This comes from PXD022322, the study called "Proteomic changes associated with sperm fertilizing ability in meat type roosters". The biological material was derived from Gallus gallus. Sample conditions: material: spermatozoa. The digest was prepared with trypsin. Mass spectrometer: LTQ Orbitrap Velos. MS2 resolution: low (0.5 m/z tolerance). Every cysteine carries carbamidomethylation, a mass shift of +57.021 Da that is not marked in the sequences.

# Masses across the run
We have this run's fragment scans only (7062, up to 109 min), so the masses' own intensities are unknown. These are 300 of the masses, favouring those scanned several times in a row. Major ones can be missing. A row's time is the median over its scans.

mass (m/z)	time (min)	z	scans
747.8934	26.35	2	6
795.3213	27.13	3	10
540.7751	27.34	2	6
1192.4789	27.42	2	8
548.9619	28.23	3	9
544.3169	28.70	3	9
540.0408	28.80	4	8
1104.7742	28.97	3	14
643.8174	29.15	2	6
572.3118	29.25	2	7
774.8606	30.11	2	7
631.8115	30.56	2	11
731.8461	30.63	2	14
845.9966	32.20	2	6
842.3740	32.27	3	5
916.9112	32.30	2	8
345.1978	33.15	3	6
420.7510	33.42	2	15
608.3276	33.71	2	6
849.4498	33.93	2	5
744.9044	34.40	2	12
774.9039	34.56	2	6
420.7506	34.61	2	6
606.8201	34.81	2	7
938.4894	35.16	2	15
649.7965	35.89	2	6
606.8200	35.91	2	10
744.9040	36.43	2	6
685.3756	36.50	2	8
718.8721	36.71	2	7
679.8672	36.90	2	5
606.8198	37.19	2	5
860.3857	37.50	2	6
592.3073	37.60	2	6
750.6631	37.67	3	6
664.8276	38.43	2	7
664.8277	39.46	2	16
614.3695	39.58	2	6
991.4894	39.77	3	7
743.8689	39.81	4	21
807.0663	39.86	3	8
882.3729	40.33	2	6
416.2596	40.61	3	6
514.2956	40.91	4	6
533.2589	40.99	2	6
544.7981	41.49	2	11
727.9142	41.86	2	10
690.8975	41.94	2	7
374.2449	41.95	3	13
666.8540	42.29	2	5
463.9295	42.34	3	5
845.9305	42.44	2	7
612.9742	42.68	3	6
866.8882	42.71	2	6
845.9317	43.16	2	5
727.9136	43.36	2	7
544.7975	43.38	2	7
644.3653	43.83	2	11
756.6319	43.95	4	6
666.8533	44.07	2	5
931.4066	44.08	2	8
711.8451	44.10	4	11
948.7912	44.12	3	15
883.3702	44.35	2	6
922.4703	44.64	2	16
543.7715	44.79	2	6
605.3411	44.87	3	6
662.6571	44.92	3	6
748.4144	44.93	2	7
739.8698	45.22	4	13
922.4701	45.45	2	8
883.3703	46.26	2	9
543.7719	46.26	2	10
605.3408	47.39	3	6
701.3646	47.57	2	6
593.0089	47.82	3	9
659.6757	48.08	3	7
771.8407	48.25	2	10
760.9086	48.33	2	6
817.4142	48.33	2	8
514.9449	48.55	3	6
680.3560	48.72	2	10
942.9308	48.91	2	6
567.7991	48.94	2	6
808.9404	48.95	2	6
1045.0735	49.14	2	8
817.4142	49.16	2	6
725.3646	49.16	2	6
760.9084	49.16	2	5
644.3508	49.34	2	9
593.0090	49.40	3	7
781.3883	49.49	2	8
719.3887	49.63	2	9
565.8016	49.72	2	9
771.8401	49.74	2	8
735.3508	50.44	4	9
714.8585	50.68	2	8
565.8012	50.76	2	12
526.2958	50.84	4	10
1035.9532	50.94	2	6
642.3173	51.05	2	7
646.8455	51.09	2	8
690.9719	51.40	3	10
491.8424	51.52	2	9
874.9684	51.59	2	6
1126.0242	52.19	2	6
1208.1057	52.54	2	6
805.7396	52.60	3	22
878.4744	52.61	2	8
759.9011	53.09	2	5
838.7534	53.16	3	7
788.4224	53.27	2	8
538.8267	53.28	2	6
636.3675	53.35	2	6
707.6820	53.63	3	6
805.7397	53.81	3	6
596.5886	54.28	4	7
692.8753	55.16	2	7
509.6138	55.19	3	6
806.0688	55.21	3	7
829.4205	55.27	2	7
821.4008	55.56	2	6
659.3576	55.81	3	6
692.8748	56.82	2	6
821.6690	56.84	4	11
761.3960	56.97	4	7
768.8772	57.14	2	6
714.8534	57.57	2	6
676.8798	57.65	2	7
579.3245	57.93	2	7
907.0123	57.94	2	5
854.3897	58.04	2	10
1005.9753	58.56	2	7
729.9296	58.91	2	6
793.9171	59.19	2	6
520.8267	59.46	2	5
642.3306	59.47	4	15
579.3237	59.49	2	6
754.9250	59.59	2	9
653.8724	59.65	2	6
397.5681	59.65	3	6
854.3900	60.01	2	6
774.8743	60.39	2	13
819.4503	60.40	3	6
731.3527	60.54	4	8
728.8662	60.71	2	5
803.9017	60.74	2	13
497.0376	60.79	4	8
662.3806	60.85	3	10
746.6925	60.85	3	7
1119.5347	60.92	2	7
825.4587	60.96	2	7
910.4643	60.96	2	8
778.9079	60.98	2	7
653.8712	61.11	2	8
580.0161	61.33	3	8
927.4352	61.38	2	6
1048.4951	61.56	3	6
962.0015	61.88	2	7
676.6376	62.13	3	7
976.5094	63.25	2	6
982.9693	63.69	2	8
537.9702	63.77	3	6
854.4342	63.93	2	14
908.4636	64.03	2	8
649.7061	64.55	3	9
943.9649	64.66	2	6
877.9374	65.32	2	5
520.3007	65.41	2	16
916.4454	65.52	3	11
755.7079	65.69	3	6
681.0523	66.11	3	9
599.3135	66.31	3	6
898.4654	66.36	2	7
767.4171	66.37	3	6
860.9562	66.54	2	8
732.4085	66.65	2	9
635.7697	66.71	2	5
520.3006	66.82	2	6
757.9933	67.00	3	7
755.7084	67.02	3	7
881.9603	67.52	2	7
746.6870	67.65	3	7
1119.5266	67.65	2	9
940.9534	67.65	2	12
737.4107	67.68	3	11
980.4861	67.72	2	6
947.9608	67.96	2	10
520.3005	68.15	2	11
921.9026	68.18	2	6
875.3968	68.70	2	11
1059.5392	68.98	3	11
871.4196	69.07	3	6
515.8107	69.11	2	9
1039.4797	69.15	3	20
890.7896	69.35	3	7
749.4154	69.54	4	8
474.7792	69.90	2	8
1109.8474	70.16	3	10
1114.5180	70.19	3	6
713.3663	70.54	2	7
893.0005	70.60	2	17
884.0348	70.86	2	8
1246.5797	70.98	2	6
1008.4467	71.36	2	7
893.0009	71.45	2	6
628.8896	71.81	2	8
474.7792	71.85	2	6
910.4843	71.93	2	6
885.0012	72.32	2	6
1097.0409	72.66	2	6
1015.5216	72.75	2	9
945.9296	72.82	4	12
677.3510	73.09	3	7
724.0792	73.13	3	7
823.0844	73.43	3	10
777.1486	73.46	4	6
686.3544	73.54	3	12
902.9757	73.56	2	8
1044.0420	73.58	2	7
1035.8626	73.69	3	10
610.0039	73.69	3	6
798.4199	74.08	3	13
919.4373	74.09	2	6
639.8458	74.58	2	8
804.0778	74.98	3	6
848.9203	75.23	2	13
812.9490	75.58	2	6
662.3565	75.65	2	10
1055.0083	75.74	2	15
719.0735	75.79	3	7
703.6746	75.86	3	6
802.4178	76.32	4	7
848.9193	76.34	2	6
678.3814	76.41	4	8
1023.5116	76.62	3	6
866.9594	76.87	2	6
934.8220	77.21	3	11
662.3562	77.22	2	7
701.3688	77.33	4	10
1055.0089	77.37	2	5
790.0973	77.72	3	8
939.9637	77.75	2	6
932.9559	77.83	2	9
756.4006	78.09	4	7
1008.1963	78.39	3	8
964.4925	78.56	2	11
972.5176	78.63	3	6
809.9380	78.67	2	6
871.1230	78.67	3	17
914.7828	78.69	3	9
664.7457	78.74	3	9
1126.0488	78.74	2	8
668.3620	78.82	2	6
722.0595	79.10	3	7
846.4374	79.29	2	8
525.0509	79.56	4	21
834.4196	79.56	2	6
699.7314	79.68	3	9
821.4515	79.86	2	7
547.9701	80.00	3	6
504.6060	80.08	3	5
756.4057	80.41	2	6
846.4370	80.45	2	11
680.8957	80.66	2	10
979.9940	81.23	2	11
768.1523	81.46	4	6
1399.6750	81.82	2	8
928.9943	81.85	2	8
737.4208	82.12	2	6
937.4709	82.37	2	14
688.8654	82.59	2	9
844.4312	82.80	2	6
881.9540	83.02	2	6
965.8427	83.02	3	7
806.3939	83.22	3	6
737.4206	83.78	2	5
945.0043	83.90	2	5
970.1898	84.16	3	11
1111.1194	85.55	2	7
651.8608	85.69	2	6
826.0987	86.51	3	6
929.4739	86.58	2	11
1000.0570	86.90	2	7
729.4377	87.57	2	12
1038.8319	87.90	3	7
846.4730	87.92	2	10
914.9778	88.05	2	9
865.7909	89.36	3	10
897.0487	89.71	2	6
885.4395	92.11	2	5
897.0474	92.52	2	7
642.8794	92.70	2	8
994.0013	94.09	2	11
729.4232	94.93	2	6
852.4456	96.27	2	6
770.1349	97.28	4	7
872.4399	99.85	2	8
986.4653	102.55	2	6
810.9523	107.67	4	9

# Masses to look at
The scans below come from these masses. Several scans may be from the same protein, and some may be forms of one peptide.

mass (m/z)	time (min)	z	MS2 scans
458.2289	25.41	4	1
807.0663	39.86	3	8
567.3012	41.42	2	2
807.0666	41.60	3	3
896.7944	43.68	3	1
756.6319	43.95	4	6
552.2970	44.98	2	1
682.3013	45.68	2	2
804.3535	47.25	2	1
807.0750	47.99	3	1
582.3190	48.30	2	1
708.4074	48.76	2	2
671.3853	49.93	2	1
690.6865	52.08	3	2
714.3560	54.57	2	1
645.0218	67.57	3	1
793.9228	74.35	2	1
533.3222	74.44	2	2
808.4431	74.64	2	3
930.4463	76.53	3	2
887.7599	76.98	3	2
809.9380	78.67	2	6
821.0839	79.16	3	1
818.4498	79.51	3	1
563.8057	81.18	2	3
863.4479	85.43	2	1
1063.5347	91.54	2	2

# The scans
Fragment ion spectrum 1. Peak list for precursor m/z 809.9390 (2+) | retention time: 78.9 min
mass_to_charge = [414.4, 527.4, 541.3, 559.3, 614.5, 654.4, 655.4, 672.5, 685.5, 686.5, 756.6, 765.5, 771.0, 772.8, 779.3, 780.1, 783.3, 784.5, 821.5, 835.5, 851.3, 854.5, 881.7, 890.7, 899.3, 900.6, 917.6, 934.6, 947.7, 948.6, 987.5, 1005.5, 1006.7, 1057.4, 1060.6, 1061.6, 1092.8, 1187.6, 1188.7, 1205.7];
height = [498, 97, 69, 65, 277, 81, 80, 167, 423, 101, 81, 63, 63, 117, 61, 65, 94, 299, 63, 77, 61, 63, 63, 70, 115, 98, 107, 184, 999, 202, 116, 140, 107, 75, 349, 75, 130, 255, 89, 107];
Peptide call: TNDDLIYVASIPLGK
Certainty: high
Assignments:
y4: 414.4
y5: 527.4
y6: 614.5
y7: 685.5
y8: 784.5
y9: 947.7
y10: 1060.6
b5: 559.3
b6: 672.5
b7: 835.5
b8: 934.6
b9: 1005.5
b11: 1205.7
b5-H2O: 541.3
b6-H2O: 654.4
b8-NH3: 917.6
b11-H2O: 1187.6
y7 iso1: 686.5
y9 iso1: 948.6
b9 iso1: 1006.7
y10 iso1: 1061.6

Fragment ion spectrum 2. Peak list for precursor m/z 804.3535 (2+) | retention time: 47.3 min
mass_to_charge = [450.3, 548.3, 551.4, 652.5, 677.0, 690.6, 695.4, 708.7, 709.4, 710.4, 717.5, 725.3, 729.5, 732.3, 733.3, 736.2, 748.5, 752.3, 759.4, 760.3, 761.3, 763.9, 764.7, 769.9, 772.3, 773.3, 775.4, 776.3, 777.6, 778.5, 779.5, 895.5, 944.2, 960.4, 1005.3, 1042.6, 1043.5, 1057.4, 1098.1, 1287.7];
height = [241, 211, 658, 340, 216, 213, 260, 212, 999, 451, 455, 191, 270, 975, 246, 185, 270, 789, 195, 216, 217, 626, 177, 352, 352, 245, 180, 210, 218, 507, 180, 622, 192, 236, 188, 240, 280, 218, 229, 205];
Peptide call: SSFDEM(+15.99)VSGTTFQR
Certainty: high
Assignments:
y3: 450.3
y4: 551.4
y5: 652.5
y6: 709.4
y8: 895.5
y9: 1042.6
y12++: 717.5
b10: 1057.4
b5-H2O: 548.3
b6-H2O: 695.4
y6 iso1: 710.4

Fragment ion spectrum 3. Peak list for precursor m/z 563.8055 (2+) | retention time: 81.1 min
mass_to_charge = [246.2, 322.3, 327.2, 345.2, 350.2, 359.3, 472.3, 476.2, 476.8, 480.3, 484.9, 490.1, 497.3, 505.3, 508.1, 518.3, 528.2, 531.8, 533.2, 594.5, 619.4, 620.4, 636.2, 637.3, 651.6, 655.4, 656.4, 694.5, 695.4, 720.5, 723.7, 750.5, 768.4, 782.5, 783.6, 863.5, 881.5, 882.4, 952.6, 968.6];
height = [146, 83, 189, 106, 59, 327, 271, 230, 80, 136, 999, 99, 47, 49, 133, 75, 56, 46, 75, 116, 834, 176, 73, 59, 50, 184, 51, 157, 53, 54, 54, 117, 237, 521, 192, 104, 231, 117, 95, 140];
Peptide call: ASWYFLLAR
Certainty: high
Assignments:
y2: 246.2
y3: 359.3
y4: 472.3
y5: 619.4
y6: 782.5
y7: 968.6
y7++: 484.9
b3: 345.2
b4: 508.1
b5: 655.4
b6: 768.4
b7: 881.5
b8: 952.6
b3-H2O: 327.2
b6-H2O: 750.5
b7-H2O: 863.5
y5 iso1: 620.4
b5 iso1: 656.4
y6 iso1: 783.6
b7 iso1: 882.4

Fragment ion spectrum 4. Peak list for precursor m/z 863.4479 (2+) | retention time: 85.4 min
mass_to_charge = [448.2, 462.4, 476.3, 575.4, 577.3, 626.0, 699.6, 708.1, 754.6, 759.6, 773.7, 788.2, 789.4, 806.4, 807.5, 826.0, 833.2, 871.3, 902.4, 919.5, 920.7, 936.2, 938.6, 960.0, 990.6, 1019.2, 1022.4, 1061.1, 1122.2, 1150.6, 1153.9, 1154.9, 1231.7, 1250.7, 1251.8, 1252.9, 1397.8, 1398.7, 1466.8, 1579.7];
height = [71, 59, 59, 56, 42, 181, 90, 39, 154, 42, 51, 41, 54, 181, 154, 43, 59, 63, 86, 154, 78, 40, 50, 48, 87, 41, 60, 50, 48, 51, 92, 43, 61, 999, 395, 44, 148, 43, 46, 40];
Peptide call: LSQFPYALCALSDLK
Certainty: high
Assignments:
y4: 462.4
y5: 575.4
y7: 806.4
y8: 919.5
y9: 990.6
y10++: 577.3
y11: 1250.7
y11++: 626.0
y12: 1397.8
y12++: 699.6
b4: 476.3
b13: 1466.8
b14: 1579.7
y13-H2O++: 754.6
a4: 448.2
y8 iso1: 920.7
y11 iso1: 1251.8
y12 iso1: 1398.7

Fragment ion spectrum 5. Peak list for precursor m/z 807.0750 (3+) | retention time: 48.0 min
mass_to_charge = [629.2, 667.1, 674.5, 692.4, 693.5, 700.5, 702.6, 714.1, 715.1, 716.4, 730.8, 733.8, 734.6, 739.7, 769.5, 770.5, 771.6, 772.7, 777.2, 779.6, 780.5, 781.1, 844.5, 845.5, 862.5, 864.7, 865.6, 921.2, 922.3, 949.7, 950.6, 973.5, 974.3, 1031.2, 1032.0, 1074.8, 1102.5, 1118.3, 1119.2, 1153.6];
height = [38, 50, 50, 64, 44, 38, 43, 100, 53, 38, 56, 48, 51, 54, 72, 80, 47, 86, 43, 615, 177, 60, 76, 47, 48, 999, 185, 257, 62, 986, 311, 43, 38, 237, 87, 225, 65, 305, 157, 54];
Peptide call: LASSYGLLGPGATEEENQRVEAK
Certainty: high
Assignments:
y8: 973.5
y9: 1102.5
y11++: 667.1
y12++: 702.6
y14++: 779.6
y16++: 864.7
y17++: 921.2
y18++: 949.7
y19++: 1031.2
y20++: 1074.8
y21++: 1118.3
y22++: 1153.6
b7: 692.4
b9: 862.5
y14-H2O++: 770.5
b7-H2O: 674.5

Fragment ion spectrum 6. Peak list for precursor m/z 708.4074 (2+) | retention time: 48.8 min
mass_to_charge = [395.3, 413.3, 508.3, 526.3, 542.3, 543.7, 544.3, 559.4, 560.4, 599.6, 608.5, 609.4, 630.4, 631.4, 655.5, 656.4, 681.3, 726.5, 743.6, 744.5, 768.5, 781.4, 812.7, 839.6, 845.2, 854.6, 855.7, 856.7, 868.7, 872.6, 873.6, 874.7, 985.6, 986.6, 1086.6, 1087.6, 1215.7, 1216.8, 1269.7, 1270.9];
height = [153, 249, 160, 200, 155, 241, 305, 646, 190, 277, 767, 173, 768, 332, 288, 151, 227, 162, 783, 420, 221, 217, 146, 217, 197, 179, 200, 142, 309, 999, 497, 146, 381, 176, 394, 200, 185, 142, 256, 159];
Peptide call: SLETLELAGNKLK
Certainty: high
Assignments:
y5: 559.4
y6: 630.4
y7: 743.6
y8: 872.6
y9: 985.6
y10: 1086.6
y11: 1215.7
y11++: 608.5
b5: 544.3
b12: 1269.7
y5-NH3: 542.3
y7-NH3: 726.5
y8-H2O: 854.6
b4-H2O: 413.3
b5-H2O: 526.3
b7-H2O: 768.5
y5 iso1: 560.4
y6 iso1: 631.4
y7 iso1: 744.5
y8 iso1: 873.6
y9 iso1: 986.6
y10 iso1: 1087.6
y11 iso1: 1216.8
b12 iso1: 1270.9

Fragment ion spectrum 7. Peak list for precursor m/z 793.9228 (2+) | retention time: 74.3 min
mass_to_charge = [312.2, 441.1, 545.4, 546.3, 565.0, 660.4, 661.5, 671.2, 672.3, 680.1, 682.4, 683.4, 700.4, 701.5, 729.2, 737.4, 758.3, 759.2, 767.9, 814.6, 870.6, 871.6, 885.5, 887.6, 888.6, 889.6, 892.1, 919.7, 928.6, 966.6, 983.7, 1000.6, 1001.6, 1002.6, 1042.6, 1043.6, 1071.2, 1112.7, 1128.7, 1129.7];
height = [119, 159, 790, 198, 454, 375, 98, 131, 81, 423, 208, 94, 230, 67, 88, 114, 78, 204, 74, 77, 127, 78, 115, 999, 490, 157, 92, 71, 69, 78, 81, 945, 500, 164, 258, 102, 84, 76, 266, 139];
Peptide call: (+42.01)-ADTEKLNLDSIIGR
Certainty: high
Assignments:
y5: 545.4
y6: 660.4
y8: 887.6
y9: 1000.6
y10: 1128.7
y10++: 565.0
y12++: 680.1
y13++: 737.4
b6: 700.4
b7: 814.6
b9: 1042.6
y8-NH3: 870.6
y9-NH3: 983.7
b3-H2O: 312.2
b4-H2O: 441.1
b6-H2O: 682.4
b10-NH3: 1112.7
y5 iso1: 546.3
y6 iso1: 661.5
b6 iso1: 701.5
y8-NH3 iso1: 871.6
y8 iso1: 888.6
y9 iso1: 1001.6
b9 iso1: 1043.6
y10 iso1: 1129.7

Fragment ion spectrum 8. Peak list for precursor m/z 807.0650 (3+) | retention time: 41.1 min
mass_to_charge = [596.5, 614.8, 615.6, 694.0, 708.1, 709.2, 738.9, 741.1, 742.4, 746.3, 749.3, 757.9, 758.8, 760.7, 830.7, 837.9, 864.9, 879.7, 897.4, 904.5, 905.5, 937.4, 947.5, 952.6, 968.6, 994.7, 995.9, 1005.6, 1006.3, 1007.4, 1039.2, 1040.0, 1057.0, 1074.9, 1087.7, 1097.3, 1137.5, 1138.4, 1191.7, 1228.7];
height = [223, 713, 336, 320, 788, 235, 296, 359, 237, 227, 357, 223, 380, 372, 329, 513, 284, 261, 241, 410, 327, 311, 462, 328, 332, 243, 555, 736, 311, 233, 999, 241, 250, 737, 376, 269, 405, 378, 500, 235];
Peptide call: TGLASSSRPASNVWTTQQDGEVK
Certainty: high
Assignments:
y8: 904.5
y9: 1005.6
y10: 1191.7
y10++: 596.5
y13++: 746.3
y15++: 830.7
y18++: 995.9
y19++: 1039.2
y20++: 1074.9
b8: 760.7
b13: 1228.7
b13++: 614.8
b14++: 708.1
b15++: 758.8
b18++: 937.4
b19++: 994.7
b21++: 1087.7
b22++: 1137.5
b8-H2O: 742.4

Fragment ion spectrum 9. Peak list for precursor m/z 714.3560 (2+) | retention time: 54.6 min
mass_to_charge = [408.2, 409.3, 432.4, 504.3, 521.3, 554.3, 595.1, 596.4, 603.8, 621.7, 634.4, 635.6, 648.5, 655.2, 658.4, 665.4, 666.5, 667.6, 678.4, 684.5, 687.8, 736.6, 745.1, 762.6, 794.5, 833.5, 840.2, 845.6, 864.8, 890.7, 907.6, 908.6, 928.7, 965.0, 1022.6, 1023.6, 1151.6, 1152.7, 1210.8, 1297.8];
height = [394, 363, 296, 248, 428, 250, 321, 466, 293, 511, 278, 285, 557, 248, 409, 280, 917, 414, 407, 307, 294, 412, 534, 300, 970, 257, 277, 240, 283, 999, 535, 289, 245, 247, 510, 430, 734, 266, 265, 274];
Peptide call: IYEDIQAYDVAK
Certainty: high
Assignments:
y4: 432.4
y6: 666.5
y7: 794.5
y8: 907.6
y9: 1022.6
y10: 1151.6
b4: 521.3
b5: 634.4
b6: 762.6
b7: 833.5
b10: 1210.8
y11-NH3: 1297.8
b4-NH3: 504.3
y6 iso1: 667.6
y8 iso1: 908.6
y10 iso1: 1152.7

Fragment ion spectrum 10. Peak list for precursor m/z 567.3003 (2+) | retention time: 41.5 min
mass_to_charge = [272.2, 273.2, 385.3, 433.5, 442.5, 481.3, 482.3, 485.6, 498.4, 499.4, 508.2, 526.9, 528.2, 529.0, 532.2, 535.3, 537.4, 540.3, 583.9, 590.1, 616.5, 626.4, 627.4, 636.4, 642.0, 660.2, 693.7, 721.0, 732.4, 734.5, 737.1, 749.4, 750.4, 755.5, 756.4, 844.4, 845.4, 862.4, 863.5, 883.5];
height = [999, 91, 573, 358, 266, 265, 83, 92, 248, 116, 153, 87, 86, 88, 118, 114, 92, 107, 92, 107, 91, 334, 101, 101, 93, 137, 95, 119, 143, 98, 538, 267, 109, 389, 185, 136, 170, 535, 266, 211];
Peptide call: YSQEQLLPR
Certainty: high
Assignments:
y2: 272.2
y3: 385.3
y4: 498.4
y5: 626.4
y6: 755.5
y7: 883.5
y7++: 442.5
b4: 508.2
b5: 636.4
b6: 749.4
b7: 862.4
y7-H2O++: 433.5
b7-H2O: 844.4
b7-NH3: 845.4
y5 iso1: 627.4
b6 iso1: 750.4
y6 iso1: 756.4
b7 iso1: 863.5

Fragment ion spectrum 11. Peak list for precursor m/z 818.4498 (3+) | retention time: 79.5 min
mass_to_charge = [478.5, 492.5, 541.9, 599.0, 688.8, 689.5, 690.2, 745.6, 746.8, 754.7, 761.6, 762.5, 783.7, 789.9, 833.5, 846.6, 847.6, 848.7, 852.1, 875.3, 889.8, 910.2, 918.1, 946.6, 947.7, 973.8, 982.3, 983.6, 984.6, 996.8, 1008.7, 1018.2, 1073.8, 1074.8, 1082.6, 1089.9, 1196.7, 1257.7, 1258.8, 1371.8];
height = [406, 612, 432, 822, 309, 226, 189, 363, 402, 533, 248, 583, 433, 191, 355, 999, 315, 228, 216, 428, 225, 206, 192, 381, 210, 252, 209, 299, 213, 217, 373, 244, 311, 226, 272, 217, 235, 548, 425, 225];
Peptide call: ARDYLNLHVNPTLLAGLTALCK
Certainty: high
Assignments:
y7: 762.5
y8: 833.5
y9: 946.6
y12: 1257.7
y13: 1371.8
y17++: 918.1
b8: 983.6
b8++: 492.5
b9: 1082.6
b9++: 541.9
b10: 1196.7
b10++: 599.0
b13++: 754.7
b15++: 846.6
b16++: 875.3
b18++: 982.3
y16-H2O++: 852.1
b13-H2O++: 745.6
b19-H2O++: 1008.7
y9 iso1: 947.7
b8 iso1: 984.6
y12 iso1: 1258.8

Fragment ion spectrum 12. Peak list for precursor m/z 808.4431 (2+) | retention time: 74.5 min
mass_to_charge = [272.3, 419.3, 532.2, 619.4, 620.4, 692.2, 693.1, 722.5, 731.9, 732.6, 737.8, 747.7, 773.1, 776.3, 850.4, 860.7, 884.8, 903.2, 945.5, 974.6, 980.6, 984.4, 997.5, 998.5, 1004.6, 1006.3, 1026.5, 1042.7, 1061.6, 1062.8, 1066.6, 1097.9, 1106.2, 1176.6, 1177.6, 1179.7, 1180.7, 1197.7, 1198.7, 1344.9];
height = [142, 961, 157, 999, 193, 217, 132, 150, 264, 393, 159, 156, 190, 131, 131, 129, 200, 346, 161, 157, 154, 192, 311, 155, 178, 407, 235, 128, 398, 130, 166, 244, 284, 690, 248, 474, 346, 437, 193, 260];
Peptide call: VLNIDSNQISIFPR
Certainty: high
Assignments:
y2: 272.3
y3: 419.3
y5: 619.4
y6: 732.6
y7: 860.7
y8: 974.6
y9: 1061.6
y10: 1176.6
b9: 997.5
b11: 1197.7
b12: 1344.9
b9-NH3: 980.6
b10-H2O: 1066.6
b11-H2O: 1179.7
y5 iso1: 620.4
b9 iso1: 998.5
y9 iso1: 1062.8
y10 iso1: 1177.6
b11-H2O iso1: 1180.7
b11 iso1: 1198.7

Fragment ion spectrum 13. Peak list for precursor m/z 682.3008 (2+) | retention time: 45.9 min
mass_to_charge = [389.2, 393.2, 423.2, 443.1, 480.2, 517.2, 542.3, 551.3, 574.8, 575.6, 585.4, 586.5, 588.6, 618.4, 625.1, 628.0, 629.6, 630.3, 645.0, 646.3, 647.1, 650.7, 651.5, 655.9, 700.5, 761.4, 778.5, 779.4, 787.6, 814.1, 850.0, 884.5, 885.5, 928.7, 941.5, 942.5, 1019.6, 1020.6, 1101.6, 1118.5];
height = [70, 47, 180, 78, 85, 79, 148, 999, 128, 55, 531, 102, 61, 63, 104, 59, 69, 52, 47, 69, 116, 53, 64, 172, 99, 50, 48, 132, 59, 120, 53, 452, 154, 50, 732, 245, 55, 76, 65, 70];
Peptide call: DFCGPSDPEIAR
Certainty: high
Assignments:
y5: 585.4
y6: 700.5
y7: 787.6
y8: 884.5
y9: 941.5
y10: 1101.6
y10++: 551.3
y11++: 625.1
b3: 423.2
b4: 480.2
b7: 779.4
b10: 1118.5
y10-H2O++: 542.3
b6-H2O: 646.3
b7-H2O: 761.4
y5 iso1: 586.5
y8 iso1: 885.5
y9 iso1: 942.5

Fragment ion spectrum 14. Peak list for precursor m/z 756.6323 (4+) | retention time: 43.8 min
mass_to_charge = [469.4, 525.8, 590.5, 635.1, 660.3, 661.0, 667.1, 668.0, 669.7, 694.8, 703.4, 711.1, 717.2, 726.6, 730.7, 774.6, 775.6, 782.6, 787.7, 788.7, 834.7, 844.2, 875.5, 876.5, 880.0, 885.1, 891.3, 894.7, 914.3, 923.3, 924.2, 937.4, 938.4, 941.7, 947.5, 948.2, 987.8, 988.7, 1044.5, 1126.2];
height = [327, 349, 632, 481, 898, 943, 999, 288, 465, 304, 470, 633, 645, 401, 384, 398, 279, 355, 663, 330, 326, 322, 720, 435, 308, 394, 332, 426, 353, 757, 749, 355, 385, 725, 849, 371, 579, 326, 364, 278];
Peptide call: STDQKTTLLHFLAEVCEENYRDILK
Certainty: low
Assignments:
b8: 875.5
b16++: 923.3
b17++: 987.8

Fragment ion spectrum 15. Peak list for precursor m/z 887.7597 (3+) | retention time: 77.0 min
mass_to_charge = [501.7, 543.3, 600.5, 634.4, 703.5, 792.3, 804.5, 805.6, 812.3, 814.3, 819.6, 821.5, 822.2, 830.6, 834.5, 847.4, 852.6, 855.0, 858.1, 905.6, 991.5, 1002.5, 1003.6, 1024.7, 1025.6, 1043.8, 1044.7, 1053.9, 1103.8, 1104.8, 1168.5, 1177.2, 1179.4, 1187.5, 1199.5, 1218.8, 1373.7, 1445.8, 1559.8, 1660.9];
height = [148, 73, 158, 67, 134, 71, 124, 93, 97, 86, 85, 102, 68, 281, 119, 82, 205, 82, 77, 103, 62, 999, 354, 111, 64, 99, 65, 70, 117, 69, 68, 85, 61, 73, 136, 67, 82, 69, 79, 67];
Peptide call: YKDLIDEFYADANTPTTTENALR
Certainty: fairly high
Assignments:
y6: 703.5
y7: 804.5
y8: 905.6
y9: 1002.5
y10: 1103.8
y15++: 819.6
b8: 1024.7
b11: 1373.7
b14++: 830.6
y11-H2O++: 600.5
b14-H2O++: 821.5
y9 iso1: 1003.6
b8 iso1: 1025.6
y10 iso1: 1104.8

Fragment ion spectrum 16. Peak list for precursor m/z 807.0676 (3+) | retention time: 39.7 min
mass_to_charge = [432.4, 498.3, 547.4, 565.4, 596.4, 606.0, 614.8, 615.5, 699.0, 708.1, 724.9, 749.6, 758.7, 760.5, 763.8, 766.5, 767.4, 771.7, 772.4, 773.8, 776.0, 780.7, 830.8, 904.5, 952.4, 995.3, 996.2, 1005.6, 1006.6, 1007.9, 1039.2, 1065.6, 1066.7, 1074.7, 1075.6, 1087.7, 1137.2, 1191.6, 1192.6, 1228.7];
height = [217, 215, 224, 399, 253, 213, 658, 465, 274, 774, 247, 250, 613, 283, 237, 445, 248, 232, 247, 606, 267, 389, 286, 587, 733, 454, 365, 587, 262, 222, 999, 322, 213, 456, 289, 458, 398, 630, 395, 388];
Same precursor as scan 8. The peaks in common include scan 8's b22++, y8, y9, y10, y10++, y15++, y19++ and y20++.
Peptide call: TGLASSSRPASNVWTTQQDGEVK
Certainty: high
Assignments:
y4: 432.4
y5: 547.4
y8: 904.5
y9: 1005.6
y10: 1191.6
y10++: 596.4
y15++: 830.8
y17++: 952.4
y19++: 1039.2
y20++: 1074.7
y22+++: 773.8
b8: 760.5
b12++: 565.4
b13: 1228.7
b13++: 614.8
b14++: 708.1
b15++: 758.7
b21++: 1087.7
b22++: 1137.2
b14-H2O++: 699.0
b15-H2O++: 749.6
b13-H2O++ or y16+++: 606.0
y9 iso1: 1006.6
y10 iso1: 1192.6

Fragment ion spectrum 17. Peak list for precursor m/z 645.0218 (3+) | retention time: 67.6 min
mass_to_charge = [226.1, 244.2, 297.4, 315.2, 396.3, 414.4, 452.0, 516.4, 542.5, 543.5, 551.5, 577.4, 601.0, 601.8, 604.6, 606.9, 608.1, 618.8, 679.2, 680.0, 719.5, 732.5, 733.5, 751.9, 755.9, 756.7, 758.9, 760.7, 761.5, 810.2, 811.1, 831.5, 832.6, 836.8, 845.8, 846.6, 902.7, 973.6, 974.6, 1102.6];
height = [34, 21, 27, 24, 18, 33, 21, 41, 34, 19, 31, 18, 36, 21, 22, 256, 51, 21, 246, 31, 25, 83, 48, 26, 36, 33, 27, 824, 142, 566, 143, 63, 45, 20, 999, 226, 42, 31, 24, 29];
Peptide call: DKAVYAAIQAAVSEVNKR
Certainty: high
Assignments:
y6: 732.5
y7: 831.5
y8: 902.7
y8++: 452.0
y9: 973.6
y10++: 551.5
y13++: 679.2
y14++: 760.7
y15++: 810.2
y16++: 845.8
y17+++: 606.9
b2: 244.2
b3: 315.2
b4: 414.4
b5: 577.4
b7: 719.5
b8: 832.6
b11: 1102.6
b15++: 758.9
b2-H2O: 226.1
b4-H2O: 396.3
y6 iso1: 733.5
y9 iso1: 974.6

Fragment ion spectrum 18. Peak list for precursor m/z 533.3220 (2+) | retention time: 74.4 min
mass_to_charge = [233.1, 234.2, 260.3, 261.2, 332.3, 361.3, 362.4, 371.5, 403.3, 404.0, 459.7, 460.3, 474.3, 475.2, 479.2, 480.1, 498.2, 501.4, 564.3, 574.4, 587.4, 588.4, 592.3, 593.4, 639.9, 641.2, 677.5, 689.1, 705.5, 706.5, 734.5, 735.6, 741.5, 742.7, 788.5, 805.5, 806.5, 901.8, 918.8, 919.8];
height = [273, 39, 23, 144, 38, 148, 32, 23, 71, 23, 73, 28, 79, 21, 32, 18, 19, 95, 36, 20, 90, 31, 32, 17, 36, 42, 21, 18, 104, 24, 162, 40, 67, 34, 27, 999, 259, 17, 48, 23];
Peptide call: FLAM(+15.99)LLTLK
Certainty: high
Assignments:
y2: 260.3
y3: 361.3
y4: 474.3
y5: 587.4
y6: 734.5
y7: 805.5
y8: 918.8
b2: 261.2
b3: 332.3
b4: 479.2
b5: 592.3
b6: 705.5
b5-H2O: 574.4
a2: 233.1
a6: 677.5
y3 iso1: 362.4
y4 iso1: 475.2
y5 iso1: 588.4
b6 iso1: 706.5
y6 iso1: 735.6
y8 iso1: 919.8

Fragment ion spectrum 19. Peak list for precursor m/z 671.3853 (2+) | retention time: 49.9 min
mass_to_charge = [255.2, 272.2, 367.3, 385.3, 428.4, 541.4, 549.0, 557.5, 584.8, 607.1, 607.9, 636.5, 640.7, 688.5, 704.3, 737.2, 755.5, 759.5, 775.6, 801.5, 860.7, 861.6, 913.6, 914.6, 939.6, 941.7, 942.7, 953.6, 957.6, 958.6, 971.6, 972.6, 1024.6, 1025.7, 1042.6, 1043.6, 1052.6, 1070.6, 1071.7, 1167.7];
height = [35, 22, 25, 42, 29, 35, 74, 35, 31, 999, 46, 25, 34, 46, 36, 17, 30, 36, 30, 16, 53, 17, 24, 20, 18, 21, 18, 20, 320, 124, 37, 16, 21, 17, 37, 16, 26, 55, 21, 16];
Peptide call: EVRPTAFLGVPR
Certainty: high
Assignments:
y2: 272.2
y4: 428.4
y5: 541.4
y6: 688.5
y7: 759.5
y8: 860.7
y9: 957.6
y10++: 557.5
y11++: 607.1
b3: 385.3
b7: 801.5
b8: 914.6
b9: 971.6
b10: 1070.6
b11: 1167.7
y2-NH3: 255.2
y9-H2O: 939.6
b3-H2O: 367.3
b6-H2O: 636.5
b9-H2O: 953.6
b10-H2O: 1052.6
a10: 1042.6
y8 iso1: 861.6
y9 iso1: 958.6
b9 iso1: 972.6
b10 iso1: 1071.7

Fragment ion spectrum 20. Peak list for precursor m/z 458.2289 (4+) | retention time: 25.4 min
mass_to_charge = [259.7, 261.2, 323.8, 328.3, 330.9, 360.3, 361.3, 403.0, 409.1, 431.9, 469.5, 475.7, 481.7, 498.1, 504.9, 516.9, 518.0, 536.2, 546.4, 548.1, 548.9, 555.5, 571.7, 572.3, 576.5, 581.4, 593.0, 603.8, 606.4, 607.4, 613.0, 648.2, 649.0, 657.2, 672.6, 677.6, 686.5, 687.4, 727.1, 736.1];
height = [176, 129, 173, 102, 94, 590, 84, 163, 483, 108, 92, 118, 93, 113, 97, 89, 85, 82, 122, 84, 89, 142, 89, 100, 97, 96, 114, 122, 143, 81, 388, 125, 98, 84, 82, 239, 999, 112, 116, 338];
Peptide call: HAHGDQYKATDFVVNK
Certainty: high
Assignments:
y2: 261.2
y3: 360.3
y5: 606.4
y10++: 593.0
y11++: 657.2
b5++: 259.7
b6++: 323.8
b8++: 469.5
b9++: 504.9
b10++: 555.5
b11++: 613.0
b11+++: 409.1
b12++: 686.5
b13++: 736.1
y3 iso1: 361.3

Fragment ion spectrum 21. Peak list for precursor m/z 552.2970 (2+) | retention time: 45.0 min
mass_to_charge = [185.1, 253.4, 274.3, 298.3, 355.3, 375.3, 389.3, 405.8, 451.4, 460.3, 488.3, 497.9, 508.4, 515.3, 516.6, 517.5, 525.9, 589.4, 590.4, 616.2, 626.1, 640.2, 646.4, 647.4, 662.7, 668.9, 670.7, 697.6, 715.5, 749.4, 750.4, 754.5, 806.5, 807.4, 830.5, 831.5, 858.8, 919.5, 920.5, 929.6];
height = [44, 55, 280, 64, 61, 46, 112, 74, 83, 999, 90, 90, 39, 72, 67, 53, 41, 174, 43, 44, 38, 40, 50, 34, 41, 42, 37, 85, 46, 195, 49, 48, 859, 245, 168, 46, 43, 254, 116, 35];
Peptide call: ALIGCTVDVR
Certainty: high
Assignments:
y2: 274.3
y3: 389.3
y4: 488.3
y5: 589.4
y6: 749.4
y6++: 375.3
y7: 806.5
y8: 919.5
y8++: 460.3
b2: 185.1
b3: 298.3
b4: 355.3
b5: 515.3
b6: 616.2
b7: 715.5
b8: 830.5
b9: 929.6
y8-H2O++: 451.4
y5 iso1: 590.4
y6 iso1: 750.4
y7 iso1: 807.4
b8 iso1: 831.5
y8 iso1: 920.5

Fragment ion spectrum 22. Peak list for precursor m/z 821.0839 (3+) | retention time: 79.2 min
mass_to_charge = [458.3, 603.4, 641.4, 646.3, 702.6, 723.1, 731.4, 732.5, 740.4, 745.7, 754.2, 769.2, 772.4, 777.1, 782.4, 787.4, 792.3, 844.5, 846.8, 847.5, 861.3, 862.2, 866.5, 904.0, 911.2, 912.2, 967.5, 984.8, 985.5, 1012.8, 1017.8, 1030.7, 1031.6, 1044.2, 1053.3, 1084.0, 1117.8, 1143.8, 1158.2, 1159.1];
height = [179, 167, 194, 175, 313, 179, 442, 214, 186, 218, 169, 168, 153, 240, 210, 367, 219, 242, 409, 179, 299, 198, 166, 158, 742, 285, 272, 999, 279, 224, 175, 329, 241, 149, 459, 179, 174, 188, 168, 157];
Peptide call: LNEHFVNTTDFLDAIKNNLDK
Certainty: high
Assignments:
y5: 603.4
y6: 731.4
y7: 844.5
y8++: 458.3
y9: 1030.7
y10: 1143.8
y11++: 646.3
y13++: 754.2
y16++: 911.2
y17++: 984.8
y18++: 1053.3
y18+++: 702.6
y19++: 1117.8
b5: 641.4
b6: 740.4
b20++: 1158.2
y19+++ or y13-NH3++: 745.7
b18++ or y18-H2O++: 1044.2
y6 iso1: 732.5
y9 iso1: 1031.6

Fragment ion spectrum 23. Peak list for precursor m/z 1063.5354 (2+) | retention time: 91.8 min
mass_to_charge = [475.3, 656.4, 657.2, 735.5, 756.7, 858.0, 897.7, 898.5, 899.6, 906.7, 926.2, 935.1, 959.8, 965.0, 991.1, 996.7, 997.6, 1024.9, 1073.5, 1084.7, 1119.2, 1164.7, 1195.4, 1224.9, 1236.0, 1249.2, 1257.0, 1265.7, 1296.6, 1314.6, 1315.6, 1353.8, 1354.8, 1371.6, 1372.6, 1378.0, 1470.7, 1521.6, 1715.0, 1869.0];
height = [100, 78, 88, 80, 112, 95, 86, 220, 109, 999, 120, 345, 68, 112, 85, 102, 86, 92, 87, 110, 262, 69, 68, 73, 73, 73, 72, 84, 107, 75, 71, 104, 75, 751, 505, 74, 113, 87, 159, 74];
Peptide call: AWGPPFVGTESVYFLSVNR
Certainty: high
Assignments:
y4: 475.3
y6: 735.5
y7: 898.5
y9: 1084.7
y11: 1314.6
y12: 1371.6
y13: 1470.7
y15: 1715.0
y15++: 858.0
y16++: 906.7
y17: 1869.0
y17++: 935.1
b6: 656.4
y11-H2O: 1296.6
y12-H2O: 1353.8
y16-H2O++: 897.7
y17-H2O++: 926.2
y7 iso1: 899.6
y11 iso1: 1315.6
y12 iso1: 1372.6

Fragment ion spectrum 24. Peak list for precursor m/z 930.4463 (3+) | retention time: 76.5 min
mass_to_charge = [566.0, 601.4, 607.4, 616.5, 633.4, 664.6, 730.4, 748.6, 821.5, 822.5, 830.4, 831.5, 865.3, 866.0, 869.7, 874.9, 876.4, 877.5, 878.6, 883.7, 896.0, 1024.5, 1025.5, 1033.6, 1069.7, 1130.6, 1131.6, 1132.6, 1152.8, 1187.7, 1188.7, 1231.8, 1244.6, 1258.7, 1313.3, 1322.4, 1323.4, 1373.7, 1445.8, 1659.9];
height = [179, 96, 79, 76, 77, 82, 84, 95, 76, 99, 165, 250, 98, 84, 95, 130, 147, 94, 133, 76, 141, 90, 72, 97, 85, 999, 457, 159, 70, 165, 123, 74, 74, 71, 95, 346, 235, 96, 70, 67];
Compared with scan 15, this peptide measures about 128.06 Da heavier. The peaks in common include scan 15's b8, b11 and b14++. Shifted by that mass, divided by the ion's charge: scan 15's y6 to 831.5 (y7 here), y8 to 1033.6 (y9 here), y9 to 1130.6 (y10 here), y10 to 1231.8 (y11 here), y15++ to 883.7 (y16++ here).
Peptide call: YKDLIDEFYADANTPTTTENALRQ
Certainty: high
Assignments:
y5: 601.4
y6: 730.4
y7: 831.5
y9: 1033.6
y10: 1130.6
y10++: 566.0
y11: 1231.8
y16++: 883.7
b5: 633.4
b6: 748.6
b8: 1024.5
b10: 1258.7
b11: 1373.7
b14: 1659.9
b14++: 830.4
b23++: 1322.4
y11-H2O++: 607.4
y12-H2O++: 664.6
b14-H2O++: 821.5
b23-H2O++: 1313.3
b9 or b21++: 1187.7
b8 iso1: 1025.5
y10 iso1: 1131.6

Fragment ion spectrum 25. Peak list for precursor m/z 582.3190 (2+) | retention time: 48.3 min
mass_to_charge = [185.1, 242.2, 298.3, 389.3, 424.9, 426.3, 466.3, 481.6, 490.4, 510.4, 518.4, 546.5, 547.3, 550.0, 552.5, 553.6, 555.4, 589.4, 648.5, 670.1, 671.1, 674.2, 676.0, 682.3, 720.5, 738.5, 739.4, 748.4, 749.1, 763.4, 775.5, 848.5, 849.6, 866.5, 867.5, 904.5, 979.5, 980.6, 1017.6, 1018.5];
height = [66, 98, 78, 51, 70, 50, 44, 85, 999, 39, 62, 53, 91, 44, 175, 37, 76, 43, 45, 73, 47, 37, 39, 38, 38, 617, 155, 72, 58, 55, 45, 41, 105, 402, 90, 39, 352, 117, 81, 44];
Peptide call: AIIQYGEELK
Certainty: high
Assignments:
y3: 389.3
y4: 518.4
y6: 738.5
y7: 866.5
y8: 979.5
y8++: 490.4
y9++: 547.3
b2: 185.1
b3: 298.3
b4: 426.3
b5: 589.4
b7: 775.5
b8: 904.5
b9: 1017.6
y2-H2O: 242.2
y6-H2O: 720.5
y7-H2O: 848.5
y6 iso1: 739.4
y7 iso1: 867.5
y8 iso1: 980.6
b9 iso1: 1018.5

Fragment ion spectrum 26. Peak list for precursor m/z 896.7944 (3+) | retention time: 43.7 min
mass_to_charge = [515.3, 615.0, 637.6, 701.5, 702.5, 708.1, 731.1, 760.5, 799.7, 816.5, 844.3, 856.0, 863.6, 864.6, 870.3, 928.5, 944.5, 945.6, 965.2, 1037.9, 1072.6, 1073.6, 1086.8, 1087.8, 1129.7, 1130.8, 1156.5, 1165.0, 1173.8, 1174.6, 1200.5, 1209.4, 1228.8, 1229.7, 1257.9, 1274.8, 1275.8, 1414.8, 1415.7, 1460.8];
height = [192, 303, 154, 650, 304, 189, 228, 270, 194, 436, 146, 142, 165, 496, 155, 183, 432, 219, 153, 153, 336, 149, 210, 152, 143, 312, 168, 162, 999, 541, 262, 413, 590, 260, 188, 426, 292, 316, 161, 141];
Compared with scan 16, the neutral mass is about 269.18 Da heavier. The peaks in common include scan 16's b8, b13, b13++ and b14++. Moved by the same mass, divided by the ion's charge: scan 16's y4 to 701.5 (y6 here), y5 to 816.5 (y7 here), y9 to 1274.8 (y11 here), y10 to 1460.8 (y12 here), y10++ to 731.1 (y12++ here).
Peptide call: TGLASSSRPASNVWTTQQDGEVKLR
Certainty: high
Assignments:
y6: 701.5
y7: 816.5
y8: 944.5
y9: 1072.6
y11: 1274.8
y12: 1460.8
y12++: 731.1
y17++: 965.2
y19++: 1086.8
y22++: 1209.4
y23+++: 844.3
y24+++: 863.6
b8: 760.5
b10: 928.5
b12: 1129.7
b13: 1228.8
b13++: 615.0
b14: 1414.8
b14++: 708.1
b24++: 1257.9
y10 or y21++: 1173.8
y6 iso1: 702.5
y8 iso1: 945.6
y9 iso1: 1073.6
b13 iso1: 1229.7
y11 iso1: 1275.8
b14 iso1: 1415.7

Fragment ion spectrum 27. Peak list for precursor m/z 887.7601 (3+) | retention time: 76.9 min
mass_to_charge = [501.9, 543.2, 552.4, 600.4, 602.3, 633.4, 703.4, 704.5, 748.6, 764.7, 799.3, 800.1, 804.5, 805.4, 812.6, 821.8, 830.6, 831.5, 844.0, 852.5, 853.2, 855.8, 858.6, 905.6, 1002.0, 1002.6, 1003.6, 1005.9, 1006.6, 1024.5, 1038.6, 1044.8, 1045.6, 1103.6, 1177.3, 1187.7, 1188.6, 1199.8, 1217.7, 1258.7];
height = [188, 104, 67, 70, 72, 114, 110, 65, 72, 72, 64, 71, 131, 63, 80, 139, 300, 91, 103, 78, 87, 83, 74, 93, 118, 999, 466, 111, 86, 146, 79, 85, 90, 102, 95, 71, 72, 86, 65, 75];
The same precursor as scan 15 and at about the same time. The peaks in common include that scan's b8, b14++, y6, y7, y8, y9 and y10.
Peptide call: YKDLIDEFYADANTPTTTENALR
Certainty: high
Assignments:
y5: 602.3
y6: 703.4
y7: 804.5
y8: 905.6
y9: 1002.6
y9++: 501.9
y10: 1103.6
y10++: 552.4
y11: 1217.7
b5: 633.4
b6: 748.6
b8: 1024.5
b10: 1258.7
b14++: 830.6
y11-H2O++: 600.4
y6 iso1: 704.5
y7 iso1: 805.4
y9 iso1: 1003.6

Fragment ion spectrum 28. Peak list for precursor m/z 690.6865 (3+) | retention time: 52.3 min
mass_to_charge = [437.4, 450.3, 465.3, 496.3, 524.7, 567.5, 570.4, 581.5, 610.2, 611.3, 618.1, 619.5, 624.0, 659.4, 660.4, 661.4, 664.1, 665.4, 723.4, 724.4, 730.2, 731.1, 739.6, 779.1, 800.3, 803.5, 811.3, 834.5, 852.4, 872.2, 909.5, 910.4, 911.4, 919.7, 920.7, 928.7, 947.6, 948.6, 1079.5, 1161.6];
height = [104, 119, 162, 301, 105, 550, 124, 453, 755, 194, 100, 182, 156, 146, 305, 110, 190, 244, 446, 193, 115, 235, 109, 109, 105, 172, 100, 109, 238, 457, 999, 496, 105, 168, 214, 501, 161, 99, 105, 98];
Peptide call: TLIHKPDADGIGEICFAGR
Certainty: high
Assignments:
y4: 450.3
y5: 610.2
y6: 723.4
y7: 852.4
y8: 909.5
y10: 1079.5
y14++: 739.6
y15++: 803.5
y16++: 872.2
y17++: 928.7
y17+++: 619.5
b4: 465.3
b9++: 496.3
b10++: 524.7
b11: 1161.6
b11++: 581.5
b14++: 731.1
b15++: 811.3
y7-H2O: 834.5
b13-H2O++: 665.4
y5 iso1: 611.3
y6 iso1: 724.4
y8 iso1: 910.4

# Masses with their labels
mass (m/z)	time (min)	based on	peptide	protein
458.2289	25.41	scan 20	HAHGDQYKATDFVVNK	IDH2
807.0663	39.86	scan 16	TGLASSSRPASNVWTTQQDGEVK	ACSBG2
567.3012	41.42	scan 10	YSQEQLLPR	GCDH
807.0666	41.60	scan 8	TGLASSSRPASNVWTTQQDGEVK	ACSBG2
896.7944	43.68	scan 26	TGLASSSRPASNVWTTQQDGEVKLR	ACSBG2
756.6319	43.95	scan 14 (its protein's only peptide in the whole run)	STDQKTTLLHFLAEVCEENYRDILK (only a guess)	DIAPH2, if the peptide is right (rests on one peptide)
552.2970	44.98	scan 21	ALIGCTVDVR	DNAJB13
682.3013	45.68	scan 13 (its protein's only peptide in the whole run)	DFCGPSDPEIAR	NME7 (rests on one peptide)
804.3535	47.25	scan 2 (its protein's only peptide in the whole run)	SSFDEM(+15.99)VSGTTFQR	OGDHL (rests on one peptide)
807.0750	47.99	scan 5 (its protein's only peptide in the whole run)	LASSYGLLGPGATEEENQRVEAK	PAOX (rests on one peptide)
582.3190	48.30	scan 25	AIIQYGEELK	ACSBG2
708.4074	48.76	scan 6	SLETLELAGNKLK	CYP51A1
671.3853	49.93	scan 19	EVRPTAFLGVPR	ACSBG2
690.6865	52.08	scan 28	TLIHKPDADGIGEICFAGR	ACSBG2
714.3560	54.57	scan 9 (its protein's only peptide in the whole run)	IYEDIQAYDVAK	DNAH10 (rests on one peptide)
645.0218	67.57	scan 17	DKAVYAAIQAAVSEVNKR	ACSBG2
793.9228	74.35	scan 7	(+42.01)-ADTEKLNLDSIIGR	PPP1CA
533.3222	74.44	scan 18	FLAM(+15.99)LLTLK	ACSBG2
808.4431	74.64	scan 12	VLNIDSNQISIFPR	CYP51A1
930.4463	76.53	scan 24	YKDLIDEFYADANTPTTTENALRQ	a variant or close relative of ACSBG2
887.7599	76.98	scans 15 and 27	YKDLIDEFYADANTPTTTENALR	a variant or close relative of ACSBG2
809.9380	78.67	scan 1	TNDDLIYVASIPLGK	DNAJB13
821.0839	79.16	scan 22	LNEHFVNTTDFLDAIKNNLDK	IDH2
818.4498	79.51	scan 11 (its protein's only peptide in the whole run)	ARDYLNLHVNPTLLAGLTALCK	NME5 (rests on one peptide)
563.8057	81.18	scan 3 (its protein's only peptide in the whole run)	ASWYFLLAR	Medium-chain specific acyl-CoA dehydrogenase, mitochondrial (A0A8V0X6C0) (rests on one peptide)
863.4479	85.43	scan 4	LSQFPYALCALSDLK	CYP51A1
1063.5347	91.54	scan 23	AWGPPFVGTESVYFLSVNR	SUGCT

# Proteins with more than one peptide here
- Scans 1 and 21: 2 peptides of DnaJ homolog subfamily B member 13 (DNAJB13, E1C599). These scans cover residues 226-250 of its 316 residues.
- Scans 4, 6 and 12: 3 peptides of Leucine-rich repeat and death domain-containing protein 1 (CYP51A1, A0A8V0XNM8). These scans cover residues 239-251, 265-278 and 457-471 of its 840 residues.
- Scans 8, 15, 16, 17, 18, 19, 24, 25, 26, 27 and 28: 9 peptides of Long-chain-fatty-acid--CoA ligase ACSBG2 (ACSBG2, Q5ZKR7) or of its close relatives.
- Scans 20 and 22: 2 peptides of Isocitrate dehydrogenase [NADP] (IDH2, A0A1D5P8I7). These scans cover residues 173-188 and 427-447 of its 452 residues.